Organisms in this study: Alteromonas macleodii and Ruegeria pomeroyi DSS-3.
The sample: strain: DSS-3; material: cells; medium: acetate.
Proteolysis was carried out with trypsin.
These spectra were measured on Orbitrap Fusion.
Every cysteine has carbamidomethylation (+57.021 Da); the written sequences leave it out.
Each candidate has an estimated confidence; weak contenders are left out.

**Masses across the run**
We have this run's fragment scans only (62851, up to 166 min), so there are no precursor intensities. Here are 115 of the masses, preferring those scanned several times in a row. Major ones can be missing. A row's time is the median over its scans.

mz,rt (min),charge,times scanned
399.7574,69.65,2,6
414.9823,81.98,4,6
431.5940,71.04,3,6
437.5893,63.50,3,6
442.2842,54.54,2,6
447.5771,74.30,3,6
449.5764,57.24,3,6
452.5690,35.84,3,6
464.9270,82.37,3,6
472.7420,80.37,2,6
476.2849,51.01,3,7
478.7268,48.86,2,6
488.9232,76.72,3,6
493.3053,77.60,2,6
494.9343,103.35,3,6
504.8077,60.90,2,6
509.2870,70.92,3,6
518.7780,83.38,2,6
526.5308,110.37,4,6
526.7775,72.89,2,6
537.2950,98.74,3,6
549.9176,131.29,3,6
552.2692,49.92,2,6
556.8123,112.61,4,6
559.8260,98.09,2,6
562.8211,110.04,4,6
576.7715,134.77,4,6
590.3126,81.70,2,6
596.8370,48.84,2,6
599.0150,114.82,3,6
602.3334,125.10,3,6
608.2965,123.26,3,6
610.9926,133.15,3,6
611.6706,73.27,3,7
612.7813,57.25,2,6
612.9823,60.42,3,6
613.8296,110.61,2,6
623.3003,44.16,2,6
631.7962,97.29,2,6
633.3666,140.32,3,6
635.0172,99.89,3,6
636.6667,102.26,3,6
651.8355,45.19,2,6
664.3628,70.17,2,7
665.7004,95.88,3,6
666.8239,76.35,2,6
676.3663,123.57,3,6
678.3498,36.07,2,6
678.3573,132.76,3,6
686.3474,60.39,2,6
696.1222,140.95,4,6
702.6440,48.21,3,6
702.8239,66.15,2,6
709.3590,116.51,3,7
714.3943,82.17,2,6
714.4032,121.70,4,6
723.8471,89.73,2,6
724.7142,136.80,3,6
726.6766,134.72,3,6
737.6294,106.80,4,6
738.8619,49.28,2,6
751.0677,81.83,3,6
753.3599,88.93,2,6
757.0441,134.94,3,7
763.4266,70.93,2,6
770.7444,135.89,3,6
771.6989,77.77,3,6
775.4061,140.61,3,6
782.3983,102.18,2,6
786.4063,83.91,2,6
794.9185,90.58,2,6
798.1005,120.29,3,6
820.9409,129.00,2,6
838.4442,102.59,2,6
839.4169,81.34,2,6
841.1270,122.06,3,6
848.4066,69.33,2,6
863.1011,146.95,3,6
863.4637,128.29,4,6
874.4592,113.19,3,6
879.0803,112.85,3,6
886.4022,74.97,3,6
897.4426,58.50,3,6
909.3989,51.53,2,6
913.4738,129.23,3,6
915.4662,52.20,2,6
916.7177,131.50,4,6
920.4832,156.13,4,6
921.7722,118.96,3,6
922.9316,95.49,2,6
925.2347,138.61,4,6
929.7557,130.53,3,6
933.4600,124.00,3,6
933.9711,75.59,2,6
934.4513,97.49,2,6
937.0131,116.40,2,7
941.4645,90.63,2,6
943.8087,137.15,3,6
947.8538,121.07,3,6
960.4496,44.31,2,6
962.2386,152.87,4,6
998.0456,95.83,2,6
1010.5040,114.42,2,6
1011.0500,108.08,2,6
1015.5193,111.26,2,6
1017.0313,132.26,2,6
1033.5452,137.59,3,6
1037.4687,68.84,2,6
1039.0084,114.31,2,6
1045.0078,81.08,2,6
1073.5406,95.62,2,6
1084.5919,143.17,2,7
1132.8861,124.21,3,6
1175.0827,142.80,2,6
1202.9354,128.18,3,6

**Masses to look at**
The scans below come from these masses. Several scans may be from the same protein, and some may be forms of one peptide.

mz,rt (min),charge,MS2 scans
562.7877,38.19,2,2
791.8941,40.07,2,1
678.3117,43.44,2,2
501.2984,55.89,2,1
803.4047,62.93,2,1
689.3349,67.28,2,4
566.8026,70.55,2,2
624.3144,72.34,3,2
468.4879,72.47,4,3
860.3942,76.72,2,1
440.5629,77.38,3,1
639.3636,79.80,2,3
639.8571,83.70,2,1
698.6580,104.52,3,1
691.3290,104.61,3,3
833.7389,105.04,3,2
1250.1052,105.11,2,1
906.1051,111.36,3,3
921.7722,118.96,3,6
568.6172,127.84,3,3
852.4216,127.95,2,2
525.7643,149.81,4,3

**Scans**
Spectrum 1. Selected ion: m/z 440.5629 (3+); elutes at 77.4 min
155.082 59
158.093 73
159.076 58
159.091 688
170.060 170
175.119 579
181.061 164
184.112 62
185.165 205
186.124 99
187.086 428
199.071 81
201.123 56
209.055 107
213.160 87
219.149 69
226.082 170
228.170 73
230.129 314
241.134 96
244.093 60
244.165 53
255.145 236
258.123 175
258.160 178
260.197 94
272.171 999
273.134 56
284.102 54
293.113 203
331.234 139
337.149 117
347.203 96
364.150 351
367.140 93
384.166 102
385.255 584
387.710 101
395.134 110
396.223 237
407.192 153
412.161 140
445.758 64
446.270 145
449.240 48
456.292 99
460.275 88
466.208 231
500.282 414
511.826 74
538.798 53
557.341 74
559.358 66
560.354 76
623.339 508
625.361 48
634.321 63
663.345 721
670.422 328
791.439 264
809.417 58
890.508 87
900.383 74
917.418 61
Assignment: ENWVKYDIPR 0.99
Peaks accounted for: y1 175.119; y2 272.171; y3 385.255; y4 500.282; y5 663.345; y6 791.439; y6^2 396.223; y7 890.508; y7^2 445.758; y8^2 538.798; b2 244.093; y1-NH3 158.093; y2-NH3 255.145; y6-NH3^2 387.710; b2-H2O 226.082; b3-H2O 412.161; b7-H2O 917.418; VK internal 228.170; KYD internal 407.192; W immonium 159.091

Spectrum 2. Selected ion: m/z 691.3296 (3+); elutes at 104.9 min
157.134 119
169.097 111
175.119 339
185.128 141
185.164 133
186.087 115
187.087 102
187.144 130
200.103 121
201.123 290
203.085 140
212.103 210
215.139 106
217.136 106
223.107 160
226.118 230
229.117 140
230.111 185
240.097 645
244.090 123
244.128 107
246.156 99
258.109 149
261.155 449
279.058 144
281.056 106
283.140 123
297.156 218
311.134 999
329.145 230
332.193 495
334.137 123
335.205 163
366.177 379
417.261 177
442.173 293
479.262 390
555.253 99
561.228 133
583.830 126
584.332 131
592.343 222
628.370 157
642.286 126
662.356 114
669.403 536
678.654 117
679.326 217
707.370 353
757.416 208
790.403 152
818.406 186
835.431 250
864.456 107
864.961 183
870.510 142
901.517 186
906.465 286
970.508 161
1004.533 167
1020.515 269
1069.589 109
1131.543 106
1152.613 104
Assignment: EQAMLSYTQNAQDLFANK 0.99
Peaks accounted for: y2 261.155; y3 332.193; y4 479.262; y5 592.343; y6 707.370; y7 835.431; y8 906.465; y9 1020.515; b2 258.109; b3 329.145; y2-NH3 244.128; y7-NH3 818.406; y10-NH3 1131.543; b2-H2O 240.097; b3-H2O 311.134; b4-H2O 442.173; b6-H2O 642.286; a2 230.111; NA internal 186.087; QA internal 200.103; LS internal 201.123; AM internal 203.085; DL internal 229.117

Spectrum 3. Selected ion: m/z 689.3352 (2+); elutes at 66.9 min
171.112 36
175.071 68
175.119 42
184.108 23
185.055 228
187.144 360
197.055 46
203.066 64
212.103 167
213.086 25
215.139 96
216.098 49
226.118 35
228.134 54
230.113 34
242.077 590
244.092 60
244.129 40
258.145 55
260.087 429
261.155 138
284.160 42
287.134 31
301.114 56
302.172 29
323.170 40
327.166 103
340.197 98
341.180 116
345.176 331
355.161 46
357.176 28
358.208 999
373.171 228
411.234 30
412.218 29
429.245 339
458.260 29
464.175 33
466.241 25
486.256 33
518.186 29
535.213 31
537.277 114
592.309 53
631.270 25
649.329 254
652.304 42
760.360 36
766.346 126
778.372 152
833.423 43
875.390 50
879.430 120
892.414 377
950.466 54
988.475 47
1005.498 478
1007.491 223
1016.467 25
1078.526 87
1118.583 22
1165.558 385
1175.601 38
Assignment: DSGILNEGYAPNK 0.99
Peaks accounted for: y2 261.155; y3 358.208; y4 429.245; y5 592.309; y6 649.329; y7 778.372; y8 892.414; y9 1005.498; y10 1118.583; y11 1175.601; b2 203.066; b3 260.087; b4 373.171; b5 486.256; y2-NH3 244.129; y3-H2O 340.197; y3-NH3 341.180; y4-H2O 411.234; y4-NH3 412.218; y7-H2O 760.360; y8-NH3 875.390; y9-NH3 988.475; b2-H2O 185.055; b3-H2O 242.077; b4-H2O 355.161; a2 175.071; a4 345.176; a5 458.260; GI internal 171.112; PN-CO internal 184.108; PN internal 212.103; NE-CO internal 216.098; LN internal 228.134; NE internal 244.092; SGI internal 258.145; NEG internal 301.114; LNE internal 357.176; NEGY internal 464.175

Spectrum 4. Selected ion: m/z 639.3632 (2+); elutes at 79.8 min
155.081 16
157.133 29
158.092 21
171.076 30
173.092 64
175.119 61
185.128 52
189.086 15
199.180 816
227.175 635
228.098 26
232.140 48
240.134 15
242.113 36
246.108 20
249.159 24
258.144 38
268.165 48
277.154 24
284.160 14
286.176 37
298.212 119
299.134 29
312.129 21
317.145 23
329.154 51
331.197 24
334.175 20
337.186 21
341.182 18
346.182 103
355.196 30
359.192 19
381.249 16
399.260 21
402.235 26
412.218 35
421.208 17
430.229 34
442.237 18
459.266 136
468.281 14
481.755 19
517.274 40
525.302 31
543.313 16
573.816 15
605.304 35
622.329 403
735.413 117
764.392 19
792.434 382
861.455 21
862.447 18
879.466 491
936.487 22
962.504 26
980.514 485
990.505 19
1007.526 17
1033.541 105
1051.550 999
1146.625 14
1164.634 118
Assignment: ILATSGIYLNGR 0.99
Peaks accounted for: y1 175.119; y2 232.140; y3 346.182; y4 459.266; y5 622.329; y6 735.413; y7 792.434; y8 879.466; y9 980.514; y10 1051.550; y11 1164.634; b2 227.175; b3 298.212; b4 399.260; b6 543.313; y1-NH3 158.092; y3-NH3 329.154; y4-NH3 442.237; y5-NH3 605.304; y8-H2O 861.455; y8-NH3 862.447; y9-H2O 962.504; y9-H2O^2 481.755; y10-H2O 1033.541; y10-H2O^2 517.274; y11-H2O 1146.625; y11-H2O^2 573.816; b4-H2O 381.249; b5-H2O 468.281; b6-H2O 525.302; a2 199.180; AT-H2O internal 155.081; LA-CO internal 157.133; TS-H2O internal 171.076; AT internal 173.092; LA internal 185.128; TS internal 189.086; TSG-H2O internal 228.098; SGI-H2O internal 240.134; TSG internal 246.108; IY-CO internal 249.159; SGI internal 258.144; LAT-H2O internal 268.165; IY internal 277.154; LAT internal 286.176; ATSG internal 317.145; GIY internal 334.175; TSGI internal 359.192; SGIY internal 421.208

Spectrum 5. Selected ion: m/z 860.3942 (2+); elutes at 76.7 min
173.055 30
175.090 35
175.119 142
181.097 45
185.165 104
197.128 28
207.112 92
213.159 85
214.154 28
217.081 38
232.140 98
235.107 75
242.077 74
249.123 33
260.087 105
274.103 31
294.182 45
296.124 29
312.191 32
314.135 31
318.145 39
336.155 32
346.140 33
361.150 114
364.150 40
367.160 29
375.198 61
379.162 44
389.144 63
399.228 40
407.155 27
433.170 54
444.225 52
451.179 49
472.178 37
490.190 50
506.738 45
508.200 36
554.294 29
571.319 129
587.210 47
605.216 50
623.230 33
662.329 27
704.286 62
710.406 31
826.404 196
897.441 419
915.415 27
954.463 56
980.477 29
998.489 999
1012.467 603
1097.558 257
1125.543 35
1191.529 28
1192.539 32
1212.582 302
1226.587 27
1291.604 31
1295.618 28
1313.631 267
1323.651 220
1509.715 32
Assignment: GDSFTDVTAN[Ammonia-loss]GTPVAER 0.70
Peaks accounted for: y1 175.119; y3 375.198; y5 571.319; y8 826.404; y9 897.441; y10 998.489; y11 1097.558; y12 1212.582; y13 1313.631; b2 173.055; b3 260.087; b4 407.155; b5 508.200; b6 623.230; y5-NH3 554.294; y10-H2O 980.477; y13-H2O 1295.618; b3-H2O 242.077; b4-H2O 389.144; b5-H2O 490.190; b6-H2O 605.216; b7-H2O 704.286; a4 379.162; PV internal 197.128; SF-CO internal 207.112; TD internal 217.081; SF internal 235.107; FT internal 249.123; SFT-H2O internal 318.145; SFT internal 336.155; FTD-H2O internal 346.140; FTD internal 364.150; DSFT internal 451.179

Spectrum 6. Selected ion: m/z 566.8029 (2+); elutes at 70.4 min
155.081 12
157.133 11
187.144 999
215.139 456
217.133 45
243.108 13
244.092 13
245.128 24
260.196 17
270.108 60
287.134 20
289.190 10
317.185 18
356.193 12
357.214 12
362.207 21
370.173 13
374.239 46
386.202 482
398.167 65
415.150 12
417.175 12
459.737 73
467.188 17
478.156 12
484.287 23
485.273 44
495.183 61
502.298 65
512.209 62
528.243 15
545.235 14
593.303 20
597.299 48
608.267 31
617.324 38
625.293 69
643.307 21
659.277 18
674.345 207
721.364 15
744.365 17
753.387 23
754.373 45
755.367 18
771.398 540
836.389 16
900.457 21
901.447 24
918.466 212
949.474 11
Assignment: TIFPGDQNLK 0.99
Peaks accounted for: y2 260.196; y3 374.239; y4 502.298; y5 617.324; y6 674.345; y7 771.398; y7^2 386.202; y8 918.466; y8^2 459.737; b2 215.139; b3 362.207; y3-NH3 357.214; y4-H2O 484.287; y4-NH3 485.273; y7-H2O 753.387; y7-NH3 754.373; y8-H2O 900.457; y8-NH3 901.447; a2 187.144; PG internal 155.081; FP-CO internal 217.133; QN internal 243.108; DQ internal 244.092; FP internal 245.128; PGD internal 270.108; QNL internal 356.193; PGDQ internal 398.167; FPGD internal 417.175; PGDQN internal 512.209; PGDQNL internal 625.293

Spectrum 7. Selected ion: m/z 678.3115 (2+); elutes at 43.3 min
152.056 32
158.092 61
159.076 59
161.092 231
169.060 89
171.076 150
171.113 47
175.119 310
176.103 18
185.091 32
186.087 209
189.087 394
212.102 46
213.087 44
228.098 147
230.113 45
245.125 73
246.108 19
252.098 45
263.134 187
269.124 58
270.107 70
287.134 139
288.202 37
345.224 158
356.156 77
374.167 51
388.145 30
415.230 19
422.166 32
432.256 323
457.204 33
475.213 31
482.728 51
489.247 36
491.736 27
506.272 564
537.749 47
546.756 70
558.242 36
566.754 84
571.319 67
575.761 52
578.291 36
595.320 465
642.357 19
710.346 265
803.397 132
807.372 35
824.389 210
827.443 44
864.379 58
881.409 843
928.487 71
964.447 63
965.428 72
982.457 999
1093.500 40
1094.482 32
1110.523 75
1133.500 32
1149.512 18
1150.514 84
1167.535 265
Assignment: STGQTGNDYSGIR 0.99
Peaks accounted for: y1 175.119; y2 288.202; y3 345.224; y4 432.256; y5 595.320; y6 710.346; y7 824.389; y8 881.409; y9 982.457; y9^2 491.736; y10 1110.523; y11 1167.535; b2 189.087; b3 246.108; b4 374.167; b5 475.213; y1-NH3 158.092; y4-NH3 415.230; y5-NH3 578.291; y8-NH3 864.379; y9-H2O 964.447; y9-NH3 965.428; y9-H2O^2 482.728; y10-NH3 1093.500; y10-H2O^2 546.756; y11-NH3 1150.514; y11-NH3^2 575.761; b2-H2O 171.076; b3-H2O 228.098; b4-H2O 356.156; b5-H2O 457.204; a2 161.092; TG internal 159.076; GI internal 171.113; GQ internal 186.087; QT-H2O internal 212.102; QT internal 230.113; TGQ-H2O internal 269.124; TGQ internal 287.134; TGND internal 388.145

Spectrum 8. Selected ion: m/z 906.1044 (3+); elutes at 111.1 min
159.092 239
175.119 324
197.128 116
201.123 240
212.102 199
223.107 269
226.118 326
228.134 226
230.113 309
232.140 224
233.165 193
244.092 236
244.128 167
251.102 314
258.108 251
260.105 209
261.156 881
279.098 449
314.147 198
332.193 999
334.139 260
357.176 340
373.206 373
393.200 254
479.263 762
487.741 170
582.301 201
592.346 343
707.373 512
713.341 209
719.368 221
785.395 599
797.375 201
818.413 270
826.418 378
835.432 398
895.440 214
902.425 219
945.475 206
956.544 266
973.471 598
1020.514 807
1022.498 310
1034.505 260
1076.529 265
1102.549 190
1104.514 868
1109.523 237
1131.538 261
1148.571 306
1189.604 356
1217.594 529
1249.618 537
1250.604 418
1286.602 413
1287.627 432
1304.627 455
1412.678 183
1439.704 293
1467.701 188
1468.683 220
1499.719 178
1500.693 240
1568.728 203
Against scan 2, the neutral mass is about 644.32 Da heavier. Recurring here: scan 2's y2, y3, y4, y5, y6, y7 and y9. Shifted by that mass: scan 2's b2 to 902.425 (b7 here), b3 to 973.471 (b8 here).
Assignment: YDIPREQAMLSYTQNAQDLFANK 0.99
Peaks accounted for: y2 261.156; y3 332.193; y4 479.263; y5 592.346; y6 707.373; y7 835.432; y9 1020.514; y10 1148.571; y11 1249.618; y12 1412.678; y13 1499.719; b2 279.098; b7 902.425; b8 973.471; b9 1104.514; b10 1217.594; b11 1304.627; b12 1467.701; b13 1568.728; y2-NH3 244.128; y7-NH3 818.413; y10-NH3 1131.538; a2 251.102; a8 945.475; a10 1189.604; a12 1439.704; LS internal 201.123; TQ-H2O internal 212.102; TQ internal 230.113; QD internal 244.092; EQ internal 258.108; QNA internal 314.147; QDL internal 357.176; PREQA internal 582.301; PREQAM internal 713.341

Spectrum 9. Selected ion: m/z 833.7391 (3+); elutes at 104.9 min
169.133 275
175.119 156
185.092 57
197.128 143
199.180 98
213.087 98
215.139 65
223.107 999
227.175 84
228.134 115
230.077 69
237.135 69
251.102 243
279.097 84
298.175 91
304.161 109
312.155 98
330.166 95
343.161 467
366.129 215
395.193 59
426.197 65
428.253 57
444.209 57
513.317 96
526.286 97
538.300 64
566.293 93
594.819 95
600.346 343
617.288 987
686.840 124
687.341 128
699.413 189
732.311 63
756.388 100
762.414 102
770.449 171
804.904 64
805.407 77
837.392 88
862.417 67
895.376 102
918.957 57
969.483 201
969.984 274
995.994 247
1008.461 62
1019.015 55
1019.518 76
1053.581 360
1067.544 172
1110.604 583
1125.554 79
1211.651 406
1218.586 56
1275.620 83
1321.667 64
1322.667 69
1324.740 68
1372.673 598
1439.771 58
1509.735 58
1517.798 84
Assignment: SYDPVTIDVHPGPLLYDPSEER 0.99
Peaks accounted for: y1 175.119; y2 304.161; y5 617.288; y6 732.311; y7 895.376; y8 1008.461; y11 1275.620; y12 1372.673; y12^2 686.840; y13 1509.735; y14^2 804.904; y15^2 862.417; y16^2 918.957; y17^2 969.483; y18^2 1019.015; y19^2 1067.544; b2 251.102; b3 366.129; a2 223.107; PV-CO internal 169.133; PS internal 185.092; PV internal 197.128; LL-CO internal 199.180; DP internal 213.087; TI internal 215.139; LL internal 227.175; VH internal 237.135; YD internal 279.097; PVT internal 298.175; DPV internal 312.155; TID internal 330.166; PVTID internal 526.286; y12^2 M+1 687.341; y14^2 M+1 805.407; y17^2 M+1 969.984; y18^2 M+1 1019.518

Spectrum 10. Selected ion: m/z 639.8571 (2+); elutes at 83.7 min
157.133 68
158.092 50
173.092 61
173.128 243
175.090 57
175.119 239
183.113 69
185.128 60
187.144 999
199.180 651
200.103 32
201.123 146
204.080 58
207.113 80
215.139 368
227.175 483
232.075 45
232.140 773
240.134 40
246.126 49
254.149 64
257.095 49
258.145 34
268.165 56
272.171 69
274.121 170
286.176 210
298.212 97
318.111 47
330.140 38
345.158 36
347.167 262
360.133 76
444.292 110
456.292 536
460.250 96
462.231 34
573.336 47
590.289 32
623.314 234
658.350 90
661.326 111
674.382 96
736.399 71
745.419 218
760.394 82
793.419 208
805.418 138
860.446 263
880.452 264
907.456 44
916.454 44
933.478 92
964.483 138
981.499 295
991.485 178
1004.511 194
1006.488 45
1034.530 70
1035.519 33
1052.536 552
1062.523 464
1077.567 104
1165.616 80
Against scan 4, the neutral mass is about 0.99 Da heavier. The peaks in common include scan 4's b2, b3, y1 and y2. Shifted by that mass: that scan's y3 to 347.167, y4 to 460.250, y5 to 623.314, y6 to 736.399, y7 to 793.419.
Assignment: ILATSGIYLN[Deamidated]GR 0.99
Peaks accounted for: y1 175.119; y2 232.140; y3 347.167; y4 460.250; y5 623.314; y6 736.399; y7 793.419; y8 880.452; y9 981.499; y10 1052.536; y11 1165.616; b2 227.175; b3 298.212; y1-NH3 158.092; y3-NH3 330.140; y10-H2O 1034.530; a2 199.180; LA-CO internal 157.133; AT internal 173.092; LA internal 185.128; SGI-H2O internal 240.134; SGI internal 258.145; LAT-H2O internal 268.165; LAT internal 286.176

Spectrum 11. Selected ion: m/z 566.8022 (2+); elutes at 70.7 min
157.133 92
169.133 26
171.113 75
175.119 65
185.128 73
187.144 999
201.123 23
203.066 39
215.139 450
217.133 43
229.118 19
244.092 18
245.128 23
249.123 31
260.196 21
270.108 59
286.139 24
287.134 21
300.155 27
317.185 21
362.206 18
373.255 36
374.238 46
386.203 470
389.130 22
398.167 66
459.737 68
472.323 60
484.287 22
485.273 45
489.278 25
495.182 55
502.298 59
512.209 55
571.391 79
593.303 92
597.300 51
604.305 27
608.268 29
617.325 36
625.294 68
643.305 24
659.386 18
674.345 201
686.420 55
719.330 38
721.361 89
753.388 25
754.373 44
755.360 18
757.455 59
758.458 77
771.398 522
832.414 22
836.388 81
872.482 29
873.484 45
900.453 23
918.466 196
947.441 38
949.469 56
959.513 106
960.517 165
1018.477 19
The same precursor as scan 6 and at about the same time. Shared peaks include scan 6's y3, y4, y5, y6, y7, y7^2, y8 and y8^2.
Assignment: TIFPGDQNLK 0.99
Peaks accounted for: y2 260.196; y3 374.238; y4 502.298; y5 617.325; y6 674.345; y7 771.398; y7^2 386.203; y8 918.466; y8^2 459.737; b2 215.139; b3 362.206; y4-H2O 484.287; y4-NH3 485.273; y7-H2O 753.388; y7-NH3 754.373; y8-H2O 900.453; a2 187.144; FP-CO internal 217.133; DQ internal 244.092; FP internal 245.128; PGD internal 270.108; PGDQ internal 398.167; PGDQN internal 512.209; PGDQNL internal 625.294
Likely co-fragmented peptide: GISDADVVVVR, 2+, precursor 565.31. Ions: b2 171.113; y1 175.119; y3 373.255; y4 472.323; y5 571.391; y6 686.420; y7 757.455; y8 872.482; y9 959.513

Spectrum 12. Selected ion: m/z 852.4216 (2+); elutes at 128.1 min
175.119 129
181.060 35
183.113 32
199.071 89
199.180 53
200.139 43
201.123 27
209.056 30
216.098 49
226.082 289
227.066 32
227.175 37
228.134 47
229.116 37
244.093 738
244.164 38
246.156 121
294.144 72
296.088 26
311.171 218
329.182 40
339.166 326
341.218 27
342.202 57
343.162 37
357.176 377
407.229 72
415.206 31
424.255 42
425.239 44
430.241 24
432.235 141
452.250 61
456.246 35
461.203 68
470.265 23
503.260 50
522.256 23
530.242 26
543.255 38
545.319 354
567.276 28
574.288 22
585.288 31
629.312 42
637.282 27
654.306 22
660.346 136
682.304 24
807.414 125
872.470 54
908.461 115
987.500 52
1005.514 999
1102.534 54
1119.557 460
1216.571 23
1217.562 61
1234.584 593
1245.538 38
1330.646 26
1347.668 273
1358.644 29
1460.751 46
Assignment: ENLLDNPTFDLWAR 0.99
Peaks accounted for: y1 175.119; y2 246.156; y3 432.235; y4 545.319; y5 660.346; y6 807.414; y7 908.461; y8 1005.514; y8^2 503.260; y9 1119.557; y10 1234.584; y11 1347.668; y12 1460.751; b2 244.093; b3 357.176; b4 470.265; b5 585.288; y3-NH3 415.206; y8-H2O 987.500; y9-NH3 1102.534; y10-H2O 1216.571; y10-NH3 1217.562; y11-NH3 1330.646; b2-H2O 226.082; b2-NH3 227.066; b3-H2O 339.166; b4-H2O 452.250; b5-H2O 567.276; b6-NH3 682.304; a2 216.098; a3 329.182; LL-CO internal 199.180; NL-CO internal 200.139; LL internal 227.175; NL internal 228.134; NLL internal 341.218; LLD internal 342.202; LDN internal 343.162; NLLD internal 456.246; PTFD internal 461.203; PTFDL internal 574.288

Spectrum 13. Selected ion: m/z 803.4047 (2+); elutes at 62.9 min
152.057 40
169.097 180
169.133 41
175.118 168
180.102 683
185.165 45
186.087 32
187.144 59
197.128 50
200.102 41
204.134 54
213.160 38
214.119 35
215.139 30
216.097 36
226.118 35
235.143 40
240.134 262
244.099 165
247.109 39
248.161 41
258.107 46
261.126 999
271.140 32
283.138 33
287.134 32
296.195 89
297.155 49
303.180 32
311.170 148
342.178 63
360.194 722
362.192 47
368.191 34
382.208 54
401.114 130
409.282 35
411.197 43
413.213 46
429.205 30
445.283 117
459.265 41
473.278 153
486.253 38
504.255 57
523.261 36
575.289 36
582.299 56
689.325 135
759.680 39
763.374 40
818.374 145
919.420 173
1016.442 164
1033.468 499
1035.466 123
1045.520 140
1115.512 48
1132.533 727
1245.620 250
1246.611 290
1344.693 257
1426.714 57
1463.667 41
Assignment: LM[Oxidation]VIVNTENASNQR at M+1 0.99
Peaks accounted for: y1 175.118; y2 303.180; y4 504.255; y5 575.289; y6 689.325; y7 818.374; y8 919.420; y9 1033.468; y10 1132.533; y11 1245.620; y12 1344.693; b2 261.126; b3 360.194; b4 473.278; y9-NH3 1016.442; y10-NH3 1115.512; b2-CH4SO 197.128; b3-CH4SO 296.195; b4-CH4SO 409.282; a4 445.283; VI-CO internal 185.165; NA internal 186.087; VI internal 213.160; VN internal 214.119; NT internal 216.097; M[Oxidation]V internal 247.109; M[Oxidation]VIV internal 459.265

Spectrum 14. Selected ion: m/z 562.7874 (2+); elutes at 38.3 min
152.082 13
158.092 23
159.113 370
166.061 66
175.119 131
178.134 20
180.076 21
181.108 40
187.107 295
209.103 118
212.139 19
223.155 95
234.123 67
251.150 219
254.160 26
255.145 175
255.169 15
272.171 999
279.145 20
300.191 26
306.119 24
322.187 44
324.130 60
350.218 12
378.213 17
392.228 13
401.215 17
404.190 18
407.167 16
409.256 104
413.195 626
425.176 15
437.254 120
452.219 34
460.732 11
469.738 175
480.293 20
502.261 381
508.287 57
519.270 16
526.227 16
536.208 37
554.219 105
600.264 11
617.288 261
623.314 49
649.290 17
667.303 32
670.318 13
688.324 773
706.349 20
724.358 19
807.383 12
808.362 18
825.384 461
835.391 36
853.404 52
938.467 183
Assignment: SVLHADTEPR 0.99
Peaks accounted for: y1 175.119; y2 272.171; y3 401.215; y4 502.261; y5 617.288; y6 688.324; y7 825.384; y7^2 413.195; y8 938.467; y8^2 469.738; y9^2 519.270; b2 187.107; b3 300.191; b4 437.254; b5 508.287; b6 623.314; b7 724.358; b8 853.404; y1-NH3 158.092; y2-H2O 254.160; y2-NH3 255.145; y5-NH3 600.264; y6-H2O 670.318; y7-NH3 808.362; y7-H2O^2 404.190; y8-H2O^2 460.732; b7-H2O 706.349; b8-H2O 835.391; a2 159.113; a4 409.256; a5 480.293; HA-CO internal 181.108; HA internal 209.103; LH-CO internal 223.155; LH internal 251.150; LHA internal 322.187; HAD internal 324.130; VLH internal 350.218; HADT internal 425.176

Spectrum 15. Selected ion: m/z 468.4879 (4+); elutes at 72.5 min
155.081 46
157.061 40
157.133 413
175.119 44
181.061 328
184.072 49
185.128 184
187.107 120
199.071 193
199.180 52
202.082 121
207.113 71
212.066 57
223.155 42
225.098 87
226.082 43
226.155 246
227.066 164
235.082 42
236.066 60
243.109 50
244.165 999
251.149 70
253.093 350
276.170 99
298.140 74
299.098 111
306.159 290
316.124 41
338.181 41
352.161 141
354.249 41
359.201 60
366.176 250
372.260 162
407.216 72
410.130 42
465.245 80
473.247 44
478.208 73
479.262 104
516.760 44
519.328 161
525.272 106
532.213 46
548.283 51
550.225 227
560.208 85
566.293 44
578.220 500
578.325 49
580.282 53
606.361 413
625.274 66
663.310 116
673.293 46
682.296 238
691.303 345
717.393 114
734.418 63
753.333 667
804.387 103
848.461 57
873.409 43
Assignment: EDVDHLLSNNQSFKPK 0.90
Peaks accounted for: y2 244.165; y3 372.260; y4 519.328; y5 606.361; y6 734.418; y7 848.461; y9^2 525.272; y2-H2O 226.155; y3-H2O 354.249; y6-NH3 717.393; y6-NH3^2 359.201; y8-NH3^2 473.247; y9-NH3^2 516.760; b2-H2O 227.066; b5-H2O 578.220; b6-H2O 691.303; b7-H2O 804.387; SNN internal 316.124; VDH internal 352.161; DHL internal 366.176; VDHL internal 465.245; DHLL internal 479.262

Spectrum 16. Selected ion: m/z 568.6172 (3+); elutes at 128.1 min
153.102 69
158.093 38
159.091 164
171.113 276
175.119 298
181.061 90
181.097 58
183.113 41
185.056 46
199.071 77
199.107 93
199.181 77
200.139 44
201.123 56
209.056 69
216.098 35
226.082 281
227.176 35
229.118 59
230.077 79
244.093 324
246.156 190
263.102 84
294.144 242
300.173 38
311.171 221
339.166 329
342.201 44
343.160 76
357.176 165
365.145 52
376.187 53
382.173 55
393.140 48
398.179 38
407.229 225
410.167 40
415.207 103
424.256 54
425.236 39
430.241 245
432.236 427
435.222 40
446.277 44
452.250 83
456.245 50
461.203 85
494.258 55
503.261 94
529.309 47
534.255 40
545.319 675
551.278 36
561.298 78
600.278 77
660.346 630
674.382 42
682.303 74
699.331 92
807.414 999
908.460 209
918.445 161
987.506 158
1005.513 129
The same neutral mass as scan 12, in a different charge state and at about the same time. Shared peaks include that scan's y2, y3, y4, y5, y6, y7, y8 and y8^2.
Assignment: ENLLDNPTFDLWAR 0.99
Peaks accounted for: y1 175.119; y2 246.156; y3 432.236; y4 545.319; y5 660.346; y6 807.414; y7 908.460; y8 1005.513; y8^2 503.261; b2 244.093; b3 357.176; b6 699.331; y1-NH3 158.093; y3-NH3 415.207; y8-H2O 987.506; y8-H2O^2 494.258; y9-H2O^2 551.278; b2-H2O 226.082; b3-H2O 339.166; b4-H2O 452.250; b6-NH3 682.303; a2 216.098; PT-CO internal 171.113; PT-H2O internal 181.097; PT internal 199.107; LL-CO internal 199.181; LD-CO internal 201.123; LL internal 227.176; LD internal 229.118; DN internal 230.077; FD internal 263.102; LLD internal 342.201; LDN internal 343.160; FDL internal 376.187; NLLD internal 456.245; PTFD internal 461.203; W immonium 159.091

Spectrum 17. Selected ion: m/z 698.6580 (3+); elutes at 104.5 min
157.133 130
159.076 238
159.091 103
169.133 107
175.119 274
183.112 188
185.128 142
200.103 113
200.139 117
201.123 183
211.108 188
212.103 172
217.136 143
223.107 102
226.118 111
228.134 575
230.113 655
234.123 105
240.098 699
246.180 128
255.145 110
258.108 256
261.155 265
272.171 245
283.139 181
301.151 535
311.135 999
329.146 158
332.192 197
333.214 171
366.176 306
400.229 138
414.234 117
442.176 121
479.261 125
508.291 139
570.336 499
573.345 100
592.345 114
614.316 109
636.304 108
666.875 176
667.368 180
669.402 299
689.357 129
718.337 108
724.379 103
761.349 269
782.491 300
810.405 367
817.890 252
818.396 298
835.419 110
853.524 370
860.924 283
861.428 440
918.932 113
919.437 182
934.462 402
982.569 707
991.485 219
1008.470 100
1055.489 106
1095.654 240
Relative to scan 2, this peptide measures about 21.99 Da heavier. The peaks in common include scan 2's b2, b3, y2, y3, y4 and y5.
Assignment: EQAMLSYTQNAQDLFANK with a sodium ion in place of a proton (+21.982 Da) (unlocalised) 0.90
Peaks accounted for: y2 261.155; y3 332.192; y4 479.261; y5 592.345; y11^2 636.304; y13^2 761.349; y14^2 817.890; y16^2 918.932; b2 258.108; b3 329.146; b2-H2O 240.098; b3-H2O 311.135; b4-H2O 442.176; a2 230.113; a3 301.151; y14^2 M+1 818.396; y16^2 M+1 919.437

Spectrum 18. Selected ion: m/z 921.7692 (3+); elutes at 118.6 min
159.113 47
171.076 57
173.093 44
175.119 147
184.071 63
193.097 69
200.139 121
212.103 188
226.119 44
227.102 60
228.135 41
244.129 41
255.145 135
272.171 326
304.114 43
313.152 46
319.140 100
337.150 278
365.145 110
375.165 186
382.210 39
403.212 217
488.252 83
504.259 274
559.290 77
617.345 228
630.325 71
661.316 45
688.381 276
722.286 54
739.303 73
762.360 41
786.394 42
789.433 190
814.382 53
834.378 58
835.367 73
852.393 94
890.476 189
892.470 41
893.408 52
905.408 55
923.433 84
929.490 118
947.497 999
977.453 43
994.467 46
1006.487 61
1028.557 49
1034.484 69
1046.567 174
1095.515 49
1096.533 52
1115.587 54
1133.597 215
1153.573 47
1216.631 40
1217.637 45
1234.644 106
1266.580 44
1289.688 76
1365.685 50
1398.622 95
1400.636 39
Assignment: GSGYPNYLAATSTDMTSVGTTALTMPR 0.99
Peaks accounted for: y1 175.119; y2 272.171; y3 403.212; y4 504.259; y5 617.345; y6 688.381; y7 789.433; y8 890.476; y9 947.497; y10 1046.567; y11 1133.597; y12 1234.644; y13 1365.685; b4 365.145; b7 739.303; b8 852.393; b9 923.433; b10 994.467; b11 1095.515; b14 1398.622; y2-NH3 255.145; y9-H2O 929.490; y10-H2O 1028.557; y11-H2O 1115.587; y12-H2O 1216.631; b3-H2O 184.071; b8-H2O 834.378; b8-NH3 835.367; b9-H2O 905.408; a4 337.150; AT internal 173.093; PN internal 212.103; AAT-H2O internal 226.119; AAT internal 244.129; STD internal 304.114; YPN internal 375.165; PNYL internal 488.252; PNYLA internal 559.290; PNYLAA internal 630.325; y12-H2O M+1 1217.637

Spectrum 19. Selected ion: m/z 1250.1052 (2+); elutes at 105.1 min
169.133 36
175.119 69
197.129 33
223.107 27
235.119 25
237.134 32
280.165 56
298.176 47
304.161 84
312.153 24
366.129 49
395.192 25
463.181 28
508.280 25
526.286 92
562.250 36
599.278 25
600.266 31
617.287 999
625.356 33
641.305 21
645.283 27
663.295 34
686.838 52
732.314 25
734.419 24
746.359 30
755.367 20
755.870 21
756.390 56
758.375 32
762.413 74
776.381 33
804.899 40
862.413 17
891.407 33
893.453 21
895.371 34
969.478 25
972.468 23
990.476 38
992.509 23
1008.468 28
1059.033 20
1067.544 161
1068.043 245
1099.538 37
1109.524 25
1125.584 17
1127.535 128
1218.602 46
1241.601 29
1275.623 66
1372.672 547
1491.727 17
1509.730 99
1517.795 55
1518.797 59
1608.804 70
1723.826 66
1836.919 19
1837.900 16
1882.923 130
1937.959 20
The same neutral mass as scan 9, in a different charge state and at about the same time. The peaks in common include scan 9's y11, y12, y12^2, y13, y14^2, y15^2, y17^2 and y19^2.
Assignment: SYDPVTIDVHPGPLLYDPSEER 0.99
Peaks accounted for: y1 175.119; y2 304.161; y5 617.287; y6 732.314; y7 895.371; y8 1008.468; y10 1218.602; y11 1275.623; y12 1372.672; y12^2 686.838; y13 1509.730; y13^2 755.367; y14 1608.804; y14^2 804.899; y15 1723.826; y15^2 862.413; y16 1836.919; y17 1937.959; y17^2 969.478; y19^2 1067.544; b3 366.129; b4 463.181; b5 562.250; b6 663.295; b7 776.381; b8 891.407; b9 990.476; b10 1127.535; b12^2 641.305; b14 1491.727; b17 1882.923; y5-H2O 599.278; y5-NH3 600.266; y13-H2O^2 746.359; y19-NH3^2 1059.033; b6-H2O 645.283; b7-H2O 758.375; b9-H2O 972.468; b10-H2O 1109.524; a2 223.107; a10 1099.538; precursor-NH3^2 1241.601; PV-CO internal 169.133; PV internal 197.129; HP internal 235.119; VH internal 237.134; PVT-H2O internal 280.165; PVT internal 298.176; DPV internal 312.153; PVTID internal 526.286; PVTIDV internal 625.356; y13^2 M+1 755.870; y19^2 M+1 1068.043

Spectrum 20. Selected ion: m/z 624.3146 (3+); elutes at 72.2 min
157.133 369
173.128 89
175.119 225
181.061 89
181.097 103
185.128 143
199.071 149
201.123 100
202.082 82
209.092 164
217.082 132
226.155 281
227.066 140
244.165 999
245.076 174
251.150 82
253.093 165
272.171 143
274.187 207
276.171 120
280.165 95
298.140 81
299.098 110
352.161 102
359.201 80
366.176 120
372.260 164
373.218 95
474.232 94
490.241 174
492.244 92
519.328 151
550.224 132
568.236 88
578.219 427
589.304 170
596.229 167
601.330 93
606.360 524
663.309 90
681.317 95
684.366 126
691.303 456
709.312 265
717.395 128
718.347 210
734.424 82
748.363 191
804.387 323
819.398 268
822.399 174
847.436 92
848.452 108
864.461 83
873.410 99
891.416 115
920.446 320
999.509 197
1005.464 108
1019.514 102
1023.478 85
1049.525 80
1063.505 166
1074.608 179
Same neutral mass as scan 15, in a different charge state and at about the same time. The peaks in common include that scan's y2, y3, y4, y5, y6 and y7.
Assignment: EDVDHLLSNNQSFKPK 0.99
Peaks accounted for: y2 244.165; y3 372.260; y4 519.328; y5 606.360; y6 734.424; y7 848.452; y9 1049.525; b2 245.076; b5 596.229; b6 709.312; b7 822.399; b9 1023.478; y2-H2O 226.155; y6-NH3 717.395; y6-NH3^2 359.201; b2-H2O 227.066; b5-H2O 578.219; b6-H2O 691.303; b7-H2O 804.387; b8-H2O 891.416; b9-H2O 1005.464; a2 217.082; a5 568.236; a6 681.317; LS-CO internal 173.128; LS internal 201.123; SN internal 202.082; HL internal 251.150; DH internal 253.093; FK internal 276.171; VDH internal 352.161; DHL internal 366.176

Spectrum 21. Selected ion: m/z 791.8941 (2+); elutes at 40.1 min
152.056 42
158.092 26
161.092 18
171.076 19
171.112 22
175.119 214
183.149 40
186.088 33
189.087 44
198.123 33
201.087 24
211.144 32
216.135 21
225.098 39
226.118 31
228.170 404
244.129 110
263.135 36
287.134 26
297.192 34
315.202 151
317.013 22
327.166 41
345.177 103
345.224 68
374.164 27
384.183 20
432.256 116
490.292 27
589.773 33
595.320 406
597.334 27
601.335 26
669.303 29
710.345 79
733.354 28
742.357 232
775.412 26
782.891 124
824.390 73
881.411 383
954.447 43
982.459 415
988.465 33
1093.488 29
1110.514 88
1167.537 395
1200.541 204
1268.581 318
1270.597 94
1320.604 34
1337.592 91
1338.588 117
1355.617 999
Relative to scan 7, this peptide measures about 227.17 Da heavier. The peaks in common include that scan's y4, y5, y6, y7, y8, y9, y10 and y11. Moved by the same mass: that scan's b4 to 601.335 (b6 here).
Assignment: VKSTGQTGNDYSGIR 0.99
Peaks accounted for: y1 175.119; y3 345.224; y4 432.256; y5 595.320; y6 710.345; y7 824.390; y8 881.411; y9 982.459; y10 1110.514; y11 1167.537; y12 1268.581; y13 1355.617; y14^2 742.357; b2 228.170; b3 315.202; b6 601.335; b10 988.465; y1-NH3 158.092; y10-NH3 1093.488; y13-NH3 1338.588; y13-H2O^2 669.303; y14-H2O^2 733.354; b2-NH3 211.144; b3-H2O 297.192; precursor-H2O^2 782.891; ST-CO internal 161.092; ST-H2O internal 171.076; GI internal 171.112; GQ internal 186.088; ST internal 189.087; KS-H2O internal 198.123; KS internal 216.135; TGQ internal 287.134; STGQ internal 374.164

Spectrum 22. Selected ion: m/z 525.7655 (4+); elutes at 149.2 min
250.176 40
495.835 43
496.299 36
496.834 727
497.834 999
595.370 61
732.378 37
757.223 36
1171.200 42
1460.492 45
Assignment: AVGMMFHVDTTDSIVAHLR 0.60
Peaks accounted for: y4 496.299; y5 595.370; y13^2 732.378

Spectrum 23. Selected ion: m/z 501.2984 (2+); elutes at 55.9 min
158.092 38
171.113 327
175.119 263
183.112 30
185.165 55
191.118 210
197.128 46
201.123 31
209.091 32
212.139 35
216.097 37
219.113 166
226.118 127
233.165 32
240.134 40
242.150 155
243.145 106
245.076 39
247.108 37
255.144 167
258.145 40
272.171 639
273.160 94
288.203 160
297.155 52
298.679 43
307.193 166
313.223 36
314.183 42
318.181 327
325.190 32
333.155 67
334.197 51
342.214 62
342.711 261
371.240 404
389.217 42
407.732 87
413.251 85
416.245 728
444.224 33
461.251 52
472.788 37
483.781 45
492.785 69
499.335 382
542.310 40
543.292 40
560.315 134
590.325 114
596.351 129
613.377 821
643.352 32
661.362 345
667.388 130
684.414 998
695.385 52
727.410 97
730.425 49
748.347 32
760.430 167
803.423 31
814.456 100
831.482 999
Assignment: GIFANKVPR 0.99
Peaks accounted for: y1 175.119; y2 272.171; y3 371.240; y4 499.335; y5 613.377; y5^2 307.193; y6 684.414; y6^2 342.711; y7 831.482; y7^2 416.245; y8^2 472.788; b2 171.113; b3 318.181; b4 389.217; b7 730.425; y1-NH3 158.092; y2-NH3 255.144; y5-NH3 596.351; y5-NH3^2 298.679; y6-NH3 667.388; y6-NH3^2 334.197; y7-NH3 814.456; y7-NH3^2 407.732; precursor-NH3^2 492.785; FA-CO internal 191.118; VP internal 197.128; FA internal 219.113; NK internal 243.145; ANK internal 314.183; FAN internal 333.155; NKV internal 342.214; ANKV internal 413.251; FANK internal 461.251

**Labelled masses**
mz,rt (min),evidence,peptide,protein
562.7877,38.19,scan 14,SVLHADTEPR,BNR/Asp-box repeat domain protein (Q5LRB9)
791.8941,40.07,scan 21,VKSTGQTGNDYSGIR,BNR/Asp-box repeat domain protein (Q5LRB9)
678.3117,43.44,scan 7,STGQTGNDYSGIR,BNR/Asp-box repeat domain protein (Q5LRB9)
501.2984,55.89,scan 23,GIFANKVPR,BNR/Asp-box repeat domain protein (Q5LRB9)
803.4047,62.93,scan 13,LM[Oxidation]VIVNTENASNQR at M+1,BNR/Asp-box repeat domain protein (Q5LRB9)
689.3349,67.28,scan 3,DSGILNEGYAPNK,BNR/Asp-box repeat domain protein (Q5LRB9)
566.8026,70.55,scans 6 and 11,TIFPGDQNLK,BNR/Asp-box repeat domain protein (Q5LRB9)
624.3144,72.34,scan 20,EDVDHLLSNNQSFKPK,BNR/Asp-box repeat domain protein (Q5LRB9)
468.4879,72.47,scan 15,EDVDHLLSNNQSFKPK,BNR/Asp-box repeat domain protein (Q5LRB9)
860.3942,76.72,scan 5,GDSFTDVTAN[Ammonia-loss]GTPVAER (uncertain),"BNR/Asp-box repeat domain protein (Q5LRB9), if the peptide is right"
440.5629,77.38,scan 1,ENWVKYDIPR,BNR/Asp-box repeat domain protein (Q5LRB9)
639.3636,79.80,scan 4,ILATSGIYLNGR,BNR/Asp-box repeat domain protein (Q5LRB9)
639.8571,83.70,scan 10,ILATSGIYLN[Deamidated]GR,BNR/Asp-box repeat domain protein (Q5LRB9)
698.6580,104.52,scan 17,EQAMLSYTQNAQDLFANK + a sodium ion in place of a proton (+21.982 Da) (site open),BNR/Asp-box repeat domain protein (Q5LRB9)
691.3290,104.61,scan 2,EQAMLSYTQNAQDLFANK,BNR/Asp-box repeat domain protein (Q5LRB9)
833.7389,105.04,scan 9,SYDPVTIDVHPGPLLYDPSEER,BNR/Asp-box repeat domain protein (Q5LRB9)
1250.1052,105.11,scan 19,SYDPVTIDVHPGPLLYDPSEER,BNR/Asp-box repeat domain protein (Q5LRB9)
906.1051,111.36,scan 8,YDIPREQAMLSYTQNAQDLFANK,BNR/Asp-box repeat domain protein (Q5LRB9)
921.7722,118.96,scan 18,GSGYPNYLAATSTDMTSVGTTALTMPR,BNR/Asp-box repeat domain protein (Q5LRB9)
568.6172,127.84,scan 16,ENLLDNPTFDLWAR,BNR/Asp-box repeat domain protein (Q5LRB9)
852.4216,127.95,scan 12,ENLLDNPTFDLWAR,BNR/Asp-box repeat domain protein (Q5LRB9)
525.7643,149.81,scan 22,AVGMMFHVDTTDSIVAHLR (uncertain),"BNR/Asp-box repeat domain protein (Q5LRB9), if the peptide is right"

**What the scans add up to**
- Scans 1, 2, 3, 4, 6, 7, 8, 9, 10, 11, 12, 13, 14, 15, 16, 17, 18, 19, 20, 21 and 23: 15 peptides of BNR/Asp-box repeat domain protein (SPO2210, Q5LRB9). These scans cover residues 2-11, 22-43, 79-114, 230-269, 292-328, 392-405, 437-452 and 457-471 of its 716 residues. Scans 5 and 22 may belong here too.